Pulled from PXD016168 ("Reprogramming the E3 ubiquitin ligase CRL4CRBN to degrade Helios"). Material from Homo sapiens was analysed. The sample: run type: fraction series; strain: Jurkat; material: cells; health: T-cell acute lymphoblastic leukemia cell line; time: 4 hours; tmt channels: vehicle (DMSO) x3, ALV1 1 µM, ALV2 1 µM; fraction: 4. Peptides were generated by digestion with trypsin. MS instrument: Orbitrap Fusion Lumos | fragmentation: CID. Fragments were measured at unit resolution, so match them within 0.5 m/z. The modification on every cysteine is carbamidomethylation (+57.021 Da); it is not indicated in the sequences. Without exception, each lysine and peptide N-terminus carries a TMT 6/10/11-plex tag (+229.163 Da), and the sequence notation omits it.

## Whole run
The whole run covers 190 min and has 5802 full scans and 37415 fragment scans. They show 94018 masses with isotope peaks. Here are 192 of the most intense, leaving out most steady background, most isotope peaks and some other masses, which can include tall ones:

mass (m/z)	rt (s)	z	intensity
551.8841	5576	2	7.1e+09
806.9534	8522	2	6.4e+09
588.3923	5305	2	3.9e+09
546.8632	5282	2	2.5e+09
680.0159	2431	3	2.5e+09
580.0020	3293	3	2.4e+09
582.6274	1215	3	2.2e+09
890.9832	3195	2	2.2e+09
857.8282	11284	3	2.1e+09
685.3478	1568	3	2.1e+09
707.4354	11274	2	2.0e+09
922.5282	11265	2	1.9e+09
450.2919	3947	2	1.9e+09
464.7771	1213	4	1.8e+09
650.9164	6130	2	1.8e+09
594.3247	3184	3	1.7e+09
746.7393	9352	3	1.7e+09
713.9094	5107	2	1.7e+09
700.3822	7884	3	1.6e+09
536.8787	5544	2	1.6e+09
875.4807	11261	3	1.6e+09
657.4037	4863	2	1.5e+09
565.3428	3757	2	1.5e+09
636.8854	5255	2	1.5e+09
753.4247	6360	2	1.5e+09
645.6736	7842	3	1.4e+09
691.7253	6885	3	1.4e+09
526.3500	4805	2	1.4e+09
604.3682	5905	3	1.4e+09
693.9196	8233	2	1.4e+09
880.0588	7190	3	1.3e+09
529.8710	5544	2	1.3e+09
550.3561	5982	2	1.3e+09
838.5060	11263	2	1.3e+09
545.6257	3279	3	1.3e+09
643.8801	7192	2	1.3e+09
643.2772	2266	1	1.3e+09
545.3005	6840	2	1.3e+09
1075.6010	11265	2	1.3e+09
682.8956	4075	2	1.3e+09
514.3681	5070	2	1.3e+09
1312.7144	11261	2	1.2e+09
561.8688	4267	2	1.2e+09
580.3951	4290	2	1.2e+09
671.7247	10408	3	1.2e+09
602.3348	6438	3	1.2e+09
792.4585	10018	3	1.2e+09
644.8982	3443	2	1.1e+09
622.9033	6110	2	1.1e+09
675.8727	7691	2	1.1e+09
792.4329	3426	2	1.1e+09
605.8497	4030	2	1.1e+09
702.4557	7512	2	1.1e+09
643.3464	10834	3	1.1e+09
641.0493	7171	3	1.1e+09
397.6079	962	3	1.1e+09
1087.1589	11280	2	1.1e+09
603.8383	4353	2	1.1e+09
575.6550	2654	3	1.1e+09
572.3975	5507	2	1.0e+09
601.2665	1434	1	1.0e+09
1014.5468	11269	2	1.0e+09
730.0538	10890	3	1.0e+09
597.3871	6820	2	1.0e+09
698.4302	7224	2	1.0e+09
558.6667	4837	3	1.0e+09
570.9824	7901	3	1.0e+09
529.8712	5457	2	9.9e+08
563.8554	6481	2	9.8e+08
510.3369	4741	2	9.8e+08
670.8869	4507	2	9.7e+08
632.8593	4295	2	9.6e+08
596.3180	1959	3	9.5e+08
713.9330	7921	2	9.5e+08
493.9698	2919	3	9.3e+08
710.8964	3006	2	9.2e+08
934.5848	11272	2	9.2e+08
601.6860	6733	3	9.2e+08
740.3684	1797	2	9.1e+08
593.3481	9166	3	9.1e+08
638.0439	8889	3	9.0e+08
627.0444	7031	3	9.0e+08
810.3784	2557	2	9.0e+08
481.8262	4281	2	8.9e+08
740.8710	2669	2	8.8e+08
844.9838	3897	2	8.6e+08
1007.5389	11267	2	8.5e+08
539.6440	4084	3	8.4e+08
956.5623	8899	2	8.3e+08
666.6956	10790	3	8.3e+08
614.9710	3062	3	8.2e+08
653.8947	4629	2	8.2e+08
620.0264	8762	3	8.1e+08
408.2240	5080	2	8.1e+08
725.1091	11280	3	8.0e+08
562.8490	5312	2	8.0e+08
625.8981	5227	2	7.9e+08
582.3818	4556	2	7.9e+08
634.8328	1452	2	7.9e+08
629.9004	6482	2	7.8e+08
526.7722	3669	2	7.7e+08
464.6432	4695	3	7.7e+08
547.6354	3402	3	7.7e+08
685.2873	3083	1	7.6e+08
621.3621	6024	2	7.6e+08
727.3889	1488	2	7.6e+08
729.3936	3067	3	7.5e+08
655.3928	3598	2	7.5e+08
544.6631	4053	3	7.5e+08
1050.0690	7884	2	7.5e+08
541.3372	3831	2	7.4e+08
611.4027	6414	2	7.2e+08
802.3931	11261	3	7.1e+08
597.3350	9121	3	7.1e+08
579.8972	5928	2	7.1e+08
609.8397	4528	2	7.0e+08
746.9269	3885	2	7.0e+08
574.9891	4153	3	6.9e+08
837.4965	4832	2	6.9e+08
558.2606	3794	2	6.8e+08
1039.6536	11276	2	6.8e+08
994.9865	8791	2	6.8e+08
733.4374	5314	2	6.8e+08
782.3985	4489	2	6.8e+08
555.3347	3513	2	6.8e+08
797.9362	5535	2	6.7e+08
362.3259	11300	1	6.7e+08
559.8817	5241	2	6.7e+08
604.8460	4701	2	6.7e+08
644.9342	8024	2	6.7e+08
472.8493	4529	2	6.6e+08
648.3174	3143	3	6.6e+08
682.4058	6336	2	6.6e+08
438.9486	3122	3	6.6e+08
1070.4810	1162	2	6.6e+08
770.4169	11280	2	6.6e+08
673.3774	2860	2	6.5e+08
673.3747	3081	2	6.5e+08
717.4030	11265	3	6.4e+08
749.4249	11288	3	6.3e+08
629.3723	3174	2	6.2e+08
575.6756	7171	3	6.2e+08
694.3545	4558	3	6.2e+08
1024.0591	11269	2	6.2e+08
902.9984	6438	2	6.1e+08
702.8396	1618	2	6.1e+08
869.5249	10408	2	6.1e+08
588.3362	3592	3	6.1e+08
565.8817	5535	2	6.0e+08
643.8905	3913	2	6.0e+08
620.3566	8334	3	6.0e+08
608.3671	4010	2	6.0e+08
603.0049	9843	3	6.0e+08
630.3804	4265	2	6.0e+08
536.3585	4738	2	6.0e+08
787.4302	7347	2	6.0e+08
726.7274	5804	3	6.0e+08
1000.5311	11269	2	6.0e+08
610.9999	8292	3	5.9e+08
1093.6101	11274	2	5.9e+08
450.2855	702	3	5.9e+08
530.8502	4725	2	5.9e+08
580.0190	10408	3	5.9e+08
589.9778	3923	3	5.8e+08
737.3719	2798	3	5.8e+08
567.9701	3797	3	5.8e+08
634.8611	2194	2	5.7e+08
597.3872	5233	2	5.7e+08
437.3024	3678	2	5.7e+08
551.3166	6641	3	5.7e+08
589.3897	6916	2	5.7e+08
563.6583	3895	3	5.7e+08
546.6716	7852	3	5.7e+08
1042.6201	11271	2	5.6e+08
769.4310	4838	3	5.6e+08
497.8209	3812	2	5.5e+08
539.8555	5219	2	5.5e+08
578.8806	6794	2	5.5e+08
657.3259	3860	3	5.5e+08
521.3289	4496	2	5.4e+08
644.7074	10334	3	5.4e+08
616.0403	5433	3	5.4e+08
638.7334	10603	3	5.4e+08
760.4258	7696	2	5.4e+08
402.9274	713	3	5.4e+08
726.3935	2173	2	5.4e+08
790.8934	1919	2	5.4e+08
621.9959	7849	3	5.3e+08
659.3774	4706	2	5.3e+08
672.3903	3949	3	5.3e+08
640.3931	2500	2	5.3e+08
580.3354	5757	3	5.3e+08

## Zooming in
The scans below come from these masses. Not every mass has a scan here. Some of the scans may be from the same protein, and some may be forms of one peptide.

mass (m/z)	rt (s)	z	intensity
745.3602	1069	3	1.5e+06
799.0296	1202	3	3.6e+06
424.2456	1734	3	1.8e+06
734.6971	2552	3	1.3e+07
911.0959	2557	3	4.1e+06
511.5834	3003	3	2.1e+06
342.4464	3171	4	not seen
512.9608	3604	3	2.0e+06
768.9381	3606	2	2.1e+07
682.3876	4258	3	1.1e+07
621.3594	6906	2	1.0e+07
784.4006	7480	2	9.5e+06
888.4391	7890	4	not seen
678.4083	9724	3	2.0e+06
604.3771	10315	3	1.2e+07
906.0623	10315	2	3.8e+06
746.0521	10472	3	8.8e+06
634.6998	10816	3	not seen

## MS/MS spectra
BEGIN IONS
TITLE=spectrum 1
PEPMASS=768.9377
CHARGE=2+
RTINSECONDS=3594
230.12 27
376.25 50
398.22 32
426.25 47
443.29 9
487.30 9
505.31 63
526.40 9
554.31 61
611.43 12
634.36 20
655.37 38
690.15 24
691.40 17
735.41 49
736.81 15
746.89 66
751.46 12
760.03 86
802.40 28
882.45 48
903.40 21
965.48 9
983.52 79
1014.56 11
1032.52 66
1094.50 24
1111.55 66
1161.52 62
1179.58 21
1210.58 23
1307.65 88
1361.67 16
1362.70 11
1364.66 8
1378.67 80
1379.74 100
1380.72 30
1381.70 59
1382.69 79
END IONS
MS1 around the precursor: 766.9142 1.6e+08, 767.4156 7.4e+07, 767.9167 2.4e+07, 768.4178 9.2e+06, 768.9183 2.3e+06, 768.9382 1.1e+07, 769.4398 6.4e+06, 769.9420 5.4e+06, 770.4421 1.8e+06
Peak assignments: 376.25 is y1 +K; 505.31 is y2 +E; 634.36 is y3 +E; 735.41 is y4 +T; 882.45 is y5 +F; 983.52 is y6 +T; 1111.55 is y7 +Q; 1210.58 is y8 +V; 426.25 is b2 +PV; 554.31 is b3 +Q; 655.37 is b4 +T; 802.40 is b5 +F; 903.40 is b6 +T; 1032.52 is b7 +E; 1161.52 is b8 +E; 487.30 is y2-H2O; 965.48 is y6-H2O; 1094.50 is y7-NH3; 1014.56 is b7-H2O; 398.22 is a2; 526.40 is a3; 760.03 is precursor-H2O++
Top hit: PVQTFTEEK
Match probability: 0.99
Other contenders: none in contention

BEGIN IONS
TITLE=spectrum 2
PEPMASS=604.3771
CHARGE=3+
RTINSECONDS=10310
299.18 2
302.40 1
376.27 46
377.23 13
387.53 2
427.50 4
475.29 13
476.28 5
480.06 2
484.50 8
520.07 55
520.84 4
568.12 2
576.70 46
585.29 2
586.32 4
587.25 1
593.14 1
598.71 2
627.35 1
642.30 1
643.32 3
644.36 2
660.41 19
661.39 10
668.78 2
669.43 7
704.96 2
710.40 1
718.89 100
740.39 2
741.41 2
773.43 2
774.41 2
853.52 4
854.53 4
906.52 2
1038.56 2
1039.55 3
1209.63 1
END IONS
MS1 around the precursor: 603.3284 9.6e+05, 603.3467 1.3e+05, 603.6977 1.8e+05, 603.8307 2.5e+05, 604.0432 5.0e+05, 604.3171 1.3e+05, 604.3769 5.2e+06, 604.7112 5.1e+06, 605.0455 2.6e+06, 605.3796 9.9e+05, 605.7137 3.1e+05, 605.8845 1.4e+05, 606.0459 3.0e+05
Peak assignments: 376.27 is y1 +K; 475.29 is y2 +V; 660.41 is y4 +GQ; 773.43 is y5 +L; 627.35 is b4; 740.39 is b5 +L; 853.52 is b6 +I; 427.50 is b6++; 484.50 is b7++ +N; 1038.56 is b8 +A; 520.07 is b8++; 576.70 is b9++ +L; 718.89 is b12++ +GQV; 585.29 is y3-H2O; 586.32 is y3-NH3; 643.32 is y4-NH3; 377.23 is y1 isotope; 476.28 is y2 isotope; 587.25 is y3-NH3 isotope; 644.36 is y4-NH3 isotope; 661.39 is y4 isotope
Top hit: PSNVLINALGQVK
Match probability: 0.99
Other contenders: none in contention

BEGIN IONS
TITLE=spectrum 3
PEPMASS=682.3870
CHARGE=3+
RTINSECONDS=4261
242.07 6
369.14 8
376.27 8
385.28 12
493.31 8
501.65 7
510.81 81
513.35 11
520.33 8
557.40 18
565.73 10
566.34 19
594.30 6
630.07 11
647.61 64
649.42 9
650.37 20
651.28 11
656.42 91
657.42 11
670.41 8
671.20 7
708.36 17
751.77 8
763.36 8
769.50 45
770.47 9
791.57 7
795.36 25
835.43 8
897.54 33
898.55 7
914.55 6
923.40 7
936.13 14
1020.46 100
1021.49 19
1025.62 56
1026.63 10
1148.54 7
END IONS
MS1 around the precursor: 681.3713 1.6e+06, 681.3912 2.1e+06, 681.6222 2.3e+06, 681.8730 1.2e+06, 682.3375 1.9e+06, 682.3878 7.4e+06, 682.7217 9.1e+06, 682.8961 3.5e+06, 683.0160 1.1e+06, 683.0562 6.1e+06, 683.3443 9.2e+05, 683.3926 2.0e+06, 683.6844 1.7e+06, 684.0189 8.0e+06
Peak assignments: 369.14 is y3 +GHR; 594.30 is y5 +PQ; 651.28 is y6 +G; 708.36 is y7 +G; 795.36 is y8 +S; 923.40 is y9 +Q; 1020.46 is y10 +P; 510.81 is y10++; 1148.54 is y11 +Q; 557.40 is b3 +ITL; 656.42 is b4 +V; 769.50 is b5 +L; 385.28 is b5++; 897.54 is b6 +Q; 1025.62 is b7 +Q; 513.35 is b7++; 936.13 is b16++; 501.65 is y10-H2O++; 565.73 is y11-H2O++; 657.42 is b4 isotope; 770.47 is b5 isotope; 898.55 is b6 isotope; 1021.49 is y10 isotope; 1026.63 is b7 isotope
Top hit: ITLVLQQPQSGGPQGHR
Match probability: 0.99
Other contenders: none in contention

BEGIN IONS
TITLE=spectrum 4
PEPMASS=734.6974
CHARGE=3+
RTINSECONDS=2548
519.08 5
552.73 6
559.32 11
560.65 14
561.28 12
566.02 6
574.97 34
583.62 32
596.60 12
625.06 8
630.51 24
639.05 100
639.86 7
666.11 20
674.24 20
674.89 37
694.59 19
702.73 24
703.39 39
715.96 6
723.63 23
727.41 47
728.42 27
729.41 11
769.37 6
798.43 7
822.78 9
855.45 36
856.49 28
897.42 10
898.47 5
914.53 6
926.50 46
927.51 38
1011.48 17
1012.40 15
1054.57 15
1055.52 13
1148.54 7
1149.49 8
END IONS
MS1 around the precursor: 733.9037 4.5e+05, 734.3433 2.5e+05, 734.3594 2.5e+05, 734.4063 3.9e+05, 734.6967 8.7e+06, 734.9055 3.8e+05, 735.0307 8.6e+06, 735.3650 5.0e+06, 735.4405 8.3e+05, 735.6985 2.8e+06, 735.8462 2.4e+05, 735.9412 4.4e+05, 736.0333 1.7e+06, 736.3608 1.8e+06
Peak assignments: 559.32 is y5; 727.41 is y7 +PA; 798.43 is y8 +A; 855.45 is y9 +G; 926.50 is y10 +A; 1054.57 is y11 +Q; 596.60 is y12++ +H; 769.37 is b4; 897.42 is b5 +Q; 1011.48 is b6 +N; 1148.54 is b7 +H; 574.97 is b7++; 639.05 is b8++ +Q; 674.24 is b9++ +A; 702.73 is b10++ +G; 822.78 is b13++ +APA; 914.53 is b15++ +PS; 728.42 is y7 isotope; 898.47 is b5 isotope
Top hit: MNYMQNHQAGAPAPSLSR
Match probability: 0.99
Other contenders: none in contention

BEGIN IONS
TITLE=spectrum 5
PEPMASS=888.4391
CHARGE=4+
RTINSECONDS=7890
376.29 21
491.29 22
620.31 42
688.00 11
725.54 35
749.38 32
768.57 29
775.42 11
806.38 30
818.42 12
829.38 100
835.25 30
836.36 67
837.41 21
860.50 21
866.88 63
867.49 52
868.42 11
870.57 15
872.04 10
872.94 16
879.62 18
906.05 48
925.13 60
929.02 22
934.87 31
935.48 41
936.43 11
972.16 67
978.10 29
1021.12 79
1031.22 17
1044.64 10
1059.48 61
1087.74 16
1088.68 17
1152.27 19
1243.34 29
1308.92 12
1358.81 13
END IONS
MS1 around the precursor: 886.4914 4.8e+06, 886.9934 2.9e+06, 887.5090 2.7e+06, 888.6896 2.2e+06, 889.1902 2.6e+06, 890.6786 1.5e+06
Peak assignments: 376.29 is y1 +K; 491.29 is y2 +D; 620.31 is y3 +E; 749.38 is y4 +E; 836.36 is y5 +S; 935.48 is y6 +V; 1044.64 is b7; 775.42 is b11++; 867.49 is b13++ +AL; 925.13 is b14++ +D; 1031.22 is b16++ +PD; 688.00 is b16+++; 1087.74 is b17++ +I; 725.54 is b17+++; 1152.27 is b18++ +E; 768.57 is b18+++; 835.25 is b20+++ +LS; 1308.92 is b21++ +L; 872.94 is b21+++; 906.05 is b22+++ +V; 934.87 is b23+++ +S; 978.10 is b24+++ +E; 1021.12 is b25+++ +E; 1059.48 is b26+++ +D; 818.42 is y5-H2O; 1243.34 is b20-H2O++; 806.38 is a5 or b19+++; 837.41 is y5 isotope; 936.43 is y6 isotope
Top hit: NHSEHPLCSEEALDPDIELSLVSEEDK
Match probability: 0.99
Other contenders: none in contention

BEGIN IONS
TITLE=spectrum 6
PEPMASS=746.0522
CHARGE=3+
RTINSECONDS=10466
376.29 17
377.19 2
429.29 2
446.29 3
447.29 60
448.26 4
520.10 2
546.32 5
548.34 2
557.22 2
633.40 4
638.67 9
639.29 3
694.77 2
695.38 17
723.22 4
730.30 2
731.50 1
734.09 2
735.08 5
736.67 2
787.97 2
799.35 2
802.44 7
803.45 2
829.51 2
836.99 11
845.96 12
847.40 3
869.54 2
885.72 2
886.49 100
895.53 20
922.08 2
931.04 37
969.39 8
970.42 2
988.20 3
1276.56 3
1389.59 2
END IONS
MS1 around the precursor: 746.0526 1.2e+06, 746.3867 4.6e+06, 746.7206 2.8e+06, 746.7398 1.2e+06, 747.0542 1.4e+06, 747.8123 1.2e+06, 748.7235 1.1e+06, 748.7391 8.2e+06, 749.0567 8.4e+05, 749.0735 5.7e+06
Peak assignments: 376.29 is y1 +K; 447.29 is y2 +A; 546.32 is y3 +V; 633.40 is y4 +S; 847.40 is y6 +VD; 799.35 is b4; 969.39 is b6 +GI; 1276.56 is b9 +SGY; 638.67 is b9++; 1389.59 is b10 +L; 695.38 is b10++; 802.44 is b12++ +VD; 845.96 is b13++ +S; 895.53 is b14++ +V; 548.34 is b8-H2O++; 836.99 is b13-H2O++; 886.49 is b14-H2O++; 448.26 is y2 isotope; 970.42 is b6 isotope
Top hit: M[Oxidation]CDFGISGYLVDSVAK
Match probability: 0.99
Other contenders: none in contention

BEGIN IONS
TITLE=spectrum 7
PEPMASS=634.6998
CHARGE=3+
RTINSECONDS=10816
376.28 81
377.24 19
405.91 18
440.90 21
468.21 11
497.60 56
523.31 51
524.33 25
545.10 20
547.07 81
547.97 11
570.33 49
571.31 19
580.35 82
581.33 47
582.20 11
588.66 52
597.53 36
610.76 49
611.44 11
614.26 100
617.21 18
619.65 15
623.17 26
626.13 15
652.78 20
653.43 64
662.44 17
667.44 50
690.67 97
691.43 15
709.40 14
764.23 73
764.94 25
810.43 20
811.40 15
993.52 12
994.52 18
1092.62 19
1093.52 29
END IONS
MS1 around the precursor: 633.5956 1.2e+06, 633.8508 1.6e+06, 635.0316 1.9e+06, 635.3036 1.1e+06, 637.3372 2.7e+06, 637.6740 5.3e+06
Peak assignments: 376.28 is y1 +K; 523.31 is y2 +F; 580.35 is y3 +G; 709.40 is y4 +E; 810.43 is y5 +T; 405.91 is y5++; 440.90 is b5++; 993.52 is b6 +L; 497.60 is b6++; 1092.62 is b7 +V; 547.07 is b7++; 597.53 is b8++ +T; 690.67 is b10++ +EG; 764.23 is b11++ +F; 377.24 is y1 isotope
Top hit: LIM[Oxidation]NYLVTEGFK
Match probability: 0.99
Other contenders: none in contention

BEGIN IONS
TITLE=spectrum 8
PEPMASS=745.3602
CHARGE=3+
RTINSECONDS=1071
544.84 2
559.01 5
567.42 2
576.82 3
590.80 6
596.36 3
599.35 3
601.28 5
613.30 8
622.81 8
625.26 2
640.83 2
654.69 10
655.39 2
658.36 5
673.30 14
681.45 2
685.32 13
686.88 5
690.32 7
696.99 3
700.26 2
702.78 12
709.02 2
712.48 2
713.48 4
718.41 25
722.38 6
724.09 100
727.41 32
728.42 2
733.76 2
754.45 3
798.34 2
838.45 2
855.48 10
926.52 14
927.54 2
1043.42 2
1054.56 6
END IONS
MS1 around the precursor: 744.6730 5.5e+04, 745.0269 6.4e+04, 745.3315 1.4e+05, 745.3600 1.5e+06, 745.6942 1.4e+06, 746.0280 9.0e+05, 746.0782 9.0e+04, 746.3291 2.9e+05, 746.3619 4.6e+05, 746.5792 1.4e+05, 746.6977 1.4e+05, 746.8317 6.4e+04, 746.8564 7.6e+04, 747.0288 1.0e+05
Against scan 4, the neutral mass is about 31.99 Da heavier. Shared peaks include scan 4's y7, y9, y10, y11 and y12++. Shifted by that mass, divided by the ion's charge: that scan's b6 to 1043.42, b7++ to 590.80, b8++ to 654.69, b9++ to 690.32.
Peak assignments: 727.41 is y7; 855.48 is y9 +GA; 926.52 is y10 +A; 1054.56 is y11 +Q; 596.36 is y12++ +H; 1043.42 is b6; 590.80 is b7++ +H; 654.69 is b8++ +Q; 690.32 is b9++ +A; 754.45 is b11++ +GA; 613.30 is y6-NH3; 728.42 is y7 isotope; 927.54 is y10 isotope
Top hit: M[Oxidation]NYM[Oxidation]QNHQAGAPAPSLSR
Match probability: 0.90
Other contenders: none in contention

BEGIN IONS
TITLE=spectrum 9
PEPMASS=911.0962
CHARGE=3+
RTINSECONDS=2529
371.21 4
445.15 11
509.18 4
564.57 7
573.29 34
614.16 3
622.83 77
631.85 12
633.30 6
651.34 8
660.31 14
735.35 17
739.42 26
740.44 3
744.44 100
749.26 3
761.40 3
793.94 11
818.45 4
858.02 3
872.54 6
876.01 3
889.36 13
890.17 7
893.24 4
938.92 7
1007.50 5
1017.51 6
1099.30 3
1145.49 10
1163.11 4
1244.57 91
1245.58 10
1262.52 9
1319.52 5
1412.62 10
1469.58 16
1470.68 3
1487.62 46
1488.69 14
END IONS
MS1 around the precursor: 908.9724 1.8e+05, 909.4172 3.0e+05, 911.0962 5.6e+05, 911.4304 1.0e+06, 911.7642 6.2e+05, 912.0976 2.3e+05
Peak assignments: 371.21 is y3 +PVR; 739.42 is y7; 1007.50 is y9 +ST[Phospho]; 1262.52 is y12 +PGT; 631.85 is y12++; 1319.52 is y13 +G; 660.31 is y13++; 1487.62 is y15 +PA; 744.44 is y15++; 793.94 is y16++ +V; 858.02 is y17++ +Q; 761.40 is b4; 818.45 is b5 +G; 889.36 is b6 +A; 445.15 is b6++; 1017.51 is b7 +Q; 509.18 is b7++; 1145.49 is b8 +Q; 1244.57 is b9 +V; 1412.62 is b11 +PA; 1469.58 is b12 +G; 651.34 is y13-H2O++; 573.29 is a3; 622.83 is b9++ or y12-H2O++; 735.35 is b12++ or y15-H2O++; 740.44 is y7 isotope; 890.17 is b6 isotope; 1245.58 is b9 isotope; 1470.68 is b12 isotope; 1488.69 is y15 isotope
Top hit: QENCGAQQVPAGPGTST[Phospho]PPSSPVR
Match probability: 0.55
Other contenders: QENCGAQQVPAGPGTS[Phospho]TPPSSPVR, 0.25; QENCGAQQVPAGPGTSTPPSS[Phospho]PVR, 0.05
The doubt is over which residue is modified.

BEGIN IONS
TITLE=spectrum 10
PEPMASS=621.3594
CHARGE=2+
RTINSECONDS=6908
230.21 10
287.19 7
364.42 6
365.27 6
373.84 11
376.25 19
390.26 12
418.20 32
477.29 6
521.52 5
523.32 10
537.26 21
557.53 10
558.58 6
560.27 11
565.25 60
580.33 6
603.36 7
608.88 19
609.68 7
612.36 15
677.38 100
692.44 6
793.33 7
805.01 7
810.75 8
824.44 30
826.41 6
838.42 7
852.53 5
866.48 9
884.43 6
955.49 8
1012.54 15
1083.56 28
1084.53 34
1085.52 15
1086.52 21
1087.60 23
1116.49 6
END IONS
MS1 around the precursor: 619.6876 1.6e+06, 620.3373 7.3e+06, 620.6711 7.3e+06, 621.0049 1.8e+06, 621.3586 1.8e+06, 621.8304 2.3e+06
Peak assignments: 376.25 is y1 +K; 523.32 is y2 +F; 580.33 is y3 +G; 677.38 is y4 +P; 824.44 is y5 +F; 955.49 is y6 +M; 287.19 is b1 +G; 418.20 is b2 +M; 565.25 is b3 +F; 866.48 is b6 +PGF; 390.26 is a2; 537.26 is a3; 838.42 is a6; 612.36 is precursor-H2O++
Top hit: GMFPGFK
Match probability: 0.99
Other contenders: none in contention

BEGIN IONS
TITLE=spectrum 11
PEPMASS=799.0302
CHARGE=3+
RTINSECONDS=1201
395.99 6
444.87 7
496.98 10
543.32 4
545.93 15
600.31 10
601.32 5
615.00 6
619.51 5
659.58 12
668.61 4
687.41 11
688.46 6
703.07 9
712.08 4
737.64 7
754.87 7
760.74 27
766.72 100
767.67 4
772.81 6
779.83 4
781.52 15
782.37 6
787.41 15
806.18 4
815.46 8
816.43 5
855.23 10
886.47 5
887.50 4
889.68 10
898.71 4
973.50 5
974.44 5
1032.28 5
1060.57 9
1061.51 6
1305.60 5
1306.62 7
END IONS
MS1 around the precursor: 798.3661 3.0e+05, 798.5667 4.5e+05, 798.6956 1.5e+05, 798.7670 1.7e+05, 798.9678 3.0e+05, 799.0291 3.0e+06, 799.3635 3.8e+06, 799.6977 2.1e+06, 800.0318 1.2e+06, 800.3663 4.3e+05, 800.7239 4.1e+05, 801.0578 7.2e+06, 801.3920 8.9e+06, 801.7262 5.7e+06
Peak assignments: 543.32 is y5; 600.31 is y6 +G; 687.41 is y7 +S; 815.46 is y8 +Q; 886.47 is y9 +A; 973.50 is y10 +S; 1305.60 is y14; 444.87 is b5++; 545.93 is b7++ +SD; 668.61 is b10++ +SSA; 712.08 is b11++ +S; 855.23 is b14++ +SAQ; 898.71 is b15++ +S; 1032.28 is b18++ +GPL; 395.99 is b5-H3PO4++; 496.98 is b7-H3PO4++; 619.51 is b10-H3PO4++; 659.58 is b10-H2O++; 703.07 is b11-H2O++; 806.18 is b14-H3PO4++; 889.68 is b15-H2O++; 1060.57 is y11 or b19++; 766.72 is precursor-H3PO4+++; 601.32 is y6 isotope; 816.43 is y8 isotope
Top hit: RYS[Phospho]GDSDSSASSAQSGPLGTR
Match probability: 0.75
Other contenders: RYSGDS[Phospho]DSSASSAQSGPLGTR, 0.15
The doubt is over which residue is modified.

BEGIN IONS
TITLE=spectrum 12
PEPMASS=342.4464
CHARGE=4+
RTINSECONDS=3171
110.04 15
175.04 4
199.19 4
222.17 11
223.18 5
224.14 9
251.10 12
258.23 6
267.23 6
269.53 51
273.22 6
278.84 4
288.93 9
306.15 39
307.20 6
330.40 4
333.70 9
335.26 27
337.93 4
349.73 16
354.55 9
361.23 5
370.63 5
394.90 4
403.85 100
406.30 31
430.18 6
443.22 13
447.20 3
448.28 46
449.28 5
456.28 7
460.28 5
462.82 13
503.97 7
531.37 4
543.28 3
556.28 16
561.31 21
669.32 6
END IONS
Peak assignments: 175.04 is y1 +R; 306.15 is y2 +M; 443.22 is y3 +H; 222.17 is y3++; 556.28 is y4 +I; 278.84 is y4++; 669.32 is y5 +L; 335.26 is y5++; 224.14 is y5+++; 403.85 is y6++ +H; 269.53 is y6+++; 460.28 is y7++ +I; 503.97 is y8++ +S; 361.23 is b1 +M; 448.28 is b2 +S; 561.31 is b3 +I; 349.73 is b4++ +H; 406.30 is b5++ +L; 462.82 is b6++ +I; 531.37 is b7++ +H; 354.55 is b7+++; 430.18 is b2-H2O; 543.28 is b3-H2O; 110.04 is imm(H); 449.28 is b2 isotope
Top hit: MSIHLIHMR
Match probability: 0.99
Other contenders: none in contention

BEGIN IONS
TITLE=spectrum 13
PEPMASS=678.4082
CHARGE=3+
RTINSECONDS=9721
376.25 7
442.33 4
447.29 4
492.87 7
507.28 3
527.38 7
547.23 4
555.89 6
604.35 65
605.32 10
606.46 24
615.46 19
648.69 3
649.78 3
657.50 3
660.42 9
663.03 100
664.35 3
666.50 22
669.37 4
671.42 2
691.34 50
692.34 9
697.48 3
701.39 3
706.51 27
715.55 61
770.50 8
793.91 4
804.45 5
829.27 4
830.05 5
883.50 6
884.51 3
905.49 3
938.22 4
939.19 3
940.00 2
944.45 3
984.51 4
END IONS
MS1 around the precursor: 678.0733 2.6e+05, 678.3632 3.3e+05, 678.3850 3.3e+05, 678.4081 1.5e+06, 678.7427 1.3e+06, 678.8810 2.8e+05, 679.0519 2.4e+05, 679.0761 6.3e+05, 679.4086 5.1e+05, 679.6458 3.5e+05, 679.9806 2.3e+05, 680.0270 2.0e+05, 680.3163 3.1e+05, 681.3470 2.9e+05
Peak assignments: 376.25 is y1 +K; 507.28 is y2 +M; 604.35 is y3 +P; 691.34 is y4 +S; 804.45 is y5 +L; 905.49 is y6 +T; 671.42 is b4; 770.50 is b5 +V; 883.50 is b6 +L; 984.51 is b7 +T; 492.87 is b7++; 615.46 is b10++ +SGT; 715.55 is b12++ +LS; 606.46 is b10-H2O++; 663.03 is b11-H2O++; 706.51 is b12-H2O++; 605.32 is y3 isotope; 692.34 is y4 isotope; 884.51 is b6 isotope
Top hit: VQTIVLTSGTLSPMK
Match probability: 0.99
Other contenders: none in contention

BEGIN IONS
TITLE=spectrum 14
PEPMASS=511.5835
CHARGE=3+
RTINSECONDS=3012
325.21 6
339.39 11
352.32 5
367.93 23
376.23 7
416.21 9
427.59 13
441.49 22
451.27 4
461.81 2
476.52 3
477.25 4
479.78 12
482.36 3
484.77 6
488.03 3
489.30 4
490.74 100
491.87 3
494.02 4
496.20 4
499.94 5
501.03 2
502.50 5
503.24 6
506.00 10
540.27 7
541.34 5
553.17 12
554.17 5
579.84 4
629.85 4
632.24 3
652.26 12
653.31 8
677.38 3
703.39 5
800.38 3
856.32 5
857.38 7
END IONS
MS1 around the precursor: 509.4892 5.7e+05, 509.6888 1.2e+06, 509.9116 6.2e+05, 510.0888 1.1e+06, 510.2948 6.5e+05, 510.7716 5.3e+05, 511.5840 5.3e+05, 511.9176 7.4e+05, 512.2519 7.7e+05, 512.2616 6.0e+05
Peak assignments: 553.17 is y4; 652.26 is y5 +V; 856.32 is y7 +GF; 540.27 is b2 +YF; 677.38 is b3 +H; 339.39 is b3++; 367.93 is b4++ +G; 441.49 is b5++ +F; 490.74 is b6++ +V; 554.17 is y4 isotope
Top hit: YFHGFVAM[Oxidation]CR
Match probability: 0.99
Other contenders: none in contention

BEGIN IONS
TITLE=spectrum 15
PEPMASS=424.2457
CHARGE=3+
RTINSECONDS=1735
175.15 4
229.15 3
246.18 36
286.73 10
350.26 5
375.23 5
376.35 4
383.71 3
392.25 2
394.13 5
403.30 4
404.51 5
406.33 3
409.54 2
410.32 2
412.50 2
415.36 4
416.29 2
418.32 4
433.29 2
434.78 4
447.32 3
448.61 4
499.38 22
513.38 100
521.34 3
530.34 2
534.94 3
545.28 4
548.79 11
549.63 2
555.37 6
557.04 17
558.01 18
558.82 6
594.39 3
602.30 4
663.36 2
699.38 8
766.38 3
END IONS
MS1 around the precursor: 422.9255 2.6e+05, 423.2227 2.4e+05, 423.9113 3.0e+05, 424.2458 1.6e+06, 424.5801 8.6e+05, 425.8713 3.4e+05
Peak assignments: 175.15 is y1 +R; 246.18 is y2 +A; 375.23 is y3 +E; 545.28 is y5 +GI; 602.30 is y6 +G; 699.38 is y7 +P; 350.26 is y7++; 286.73 is b2++ +WR; 513.38 is b7++; 548.79 is b8++ +A; 229.15 is y2-NH3; 555.37 is b2-NH3; 766.38 is b5-NH3
Top hit: WRPGGIEAR
Match probability: 0.99
Other contenders: none in contention

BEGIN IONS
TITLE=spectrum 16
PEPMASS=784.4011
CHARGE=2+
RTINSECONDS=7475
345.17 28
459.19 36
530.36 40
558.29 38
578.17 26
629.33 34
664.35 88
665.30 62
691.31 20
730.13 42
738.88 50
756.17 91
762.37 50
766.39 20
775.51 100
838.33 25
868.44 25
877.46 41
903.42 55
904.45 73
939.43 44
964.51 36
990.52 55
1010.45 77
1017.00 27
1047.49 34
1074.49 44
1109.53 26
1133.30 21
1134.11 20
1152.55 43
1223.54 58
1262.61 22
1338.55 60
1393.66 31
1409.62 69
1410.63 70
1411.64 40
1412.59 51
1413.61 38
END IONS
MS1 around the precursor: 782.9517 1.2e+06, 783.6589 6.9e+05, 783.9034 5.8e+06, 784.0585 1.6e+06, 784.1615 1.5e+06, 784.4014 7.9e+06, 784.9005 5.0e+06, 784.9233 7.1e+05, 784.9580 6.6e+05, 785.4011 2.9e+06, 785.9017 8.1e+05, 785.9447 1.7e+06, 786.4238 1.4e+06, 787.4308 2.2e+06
Peak assignments: 578.17 is y4; 691.31 is y5 +I; 838.33 is y6 +F; 939.43 is y7 +T; 1010.45 is y8 +A; 1109.53 is y9 +V; 1223.54 is y10 +N; 345.17 is b1 +D; 459.19 is b2 +N; 558.29 is b3 +V; 629.33 is b4 +A; 877.46 is b6 +TF; 990.52 is b7 +I; 1047.49 is b8 +G; 1393.66 is b10 +WC; 530.36 is a3; 775.51 is precursor-H2O++
Top hit: DNVATFIGWCR
Match probability: 0.99
Other contenders: none in contention

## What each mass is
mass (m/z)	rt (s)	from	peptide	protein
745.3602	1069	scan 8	M[Oxidation]NYM[Oxidation]QNHQAGAPAPSLSR	CHD8
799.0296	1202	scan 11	RYS[Phospho]GDSDSSASSAQSGPLGTR (site uncertain)	GAS2L1
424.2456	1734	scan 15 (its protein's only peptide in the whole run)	WRPGGIEAR	CCDC59 (rests on one peptide)
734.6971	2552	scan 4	MNYMQNHQAGAPAPSLSR	CHD8
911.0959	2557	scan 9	QENCGAQQVPAGPGTST[Phospho]PPSSPVR (site uncertain)	DUS3L
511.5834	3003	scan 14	YFHGFVAM[Oxidation]CR	CHD8
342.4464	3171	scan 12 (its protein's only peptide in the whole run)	MSIHLIHMR	HIGD1A (or a close relative) (rests on one peptide)
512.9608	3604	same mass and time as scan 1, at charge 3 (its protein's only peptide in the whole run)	PVQTFTEEK	TMOD3 (rests on one peptide)
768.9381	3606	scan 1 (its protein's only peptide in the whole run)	PVQTFTEEK	TMOD3 (rests on one peptide)
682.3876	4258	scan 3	ITLVLQQPQSGGPQGHR	CHD8
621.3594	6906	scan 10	GMFPGFK	BRIP1
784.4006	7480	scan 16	DNVATFIGWCR	GAS2L1
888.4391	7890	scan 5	NHSEHPLCSEEALDPDIELSLVSEEDK	BRIP1
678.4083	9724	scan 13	VQTIVLTSGTLSPMK	BRIP1
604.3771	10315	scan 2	PSNVLINALGQVK	MAP2K6
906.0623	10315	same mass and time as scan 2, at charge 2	PSNVLINALGQVK	MAP2K6
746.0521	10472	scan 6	M[Oxidation]CDFGISGYLVDSVAK	MAP2K6 (or a close relative)
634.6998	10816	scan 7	LIM[Oxidation]NYLVTEGFK	GID8

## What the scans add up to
- Scans 2 and 6: 2 peptides of Dual specificity mitogen-activated protein kinase kinase 6 (MAP2K6, P52564). These scans cover residues 182-210 of its 334 residues. 1 of the peptides could also come from a close relative.
- Scans 3, 4, 8 and 14: 3 peptides of Chromodomain-helicase-DNA-binding protein 8 (CHD8, Q9HCK8). These scans cover residues 287-303, 1846-1855 and 1962-1979 of its 2581 residues.
- Scans 5, 10 and 13: 3 peptides of Fanconi anemia group J protein (BRIP1, Q9BX63). These scans cover residues 607-621, 1087-1113 and 1243-1249 of its 1249 residues.
- Scans 11 and 16: 2 peptides of GAS2-like protein 1 (GAS2L1, Q99501). These scans cover residues 101-111 and 350-370 of its 681 residues.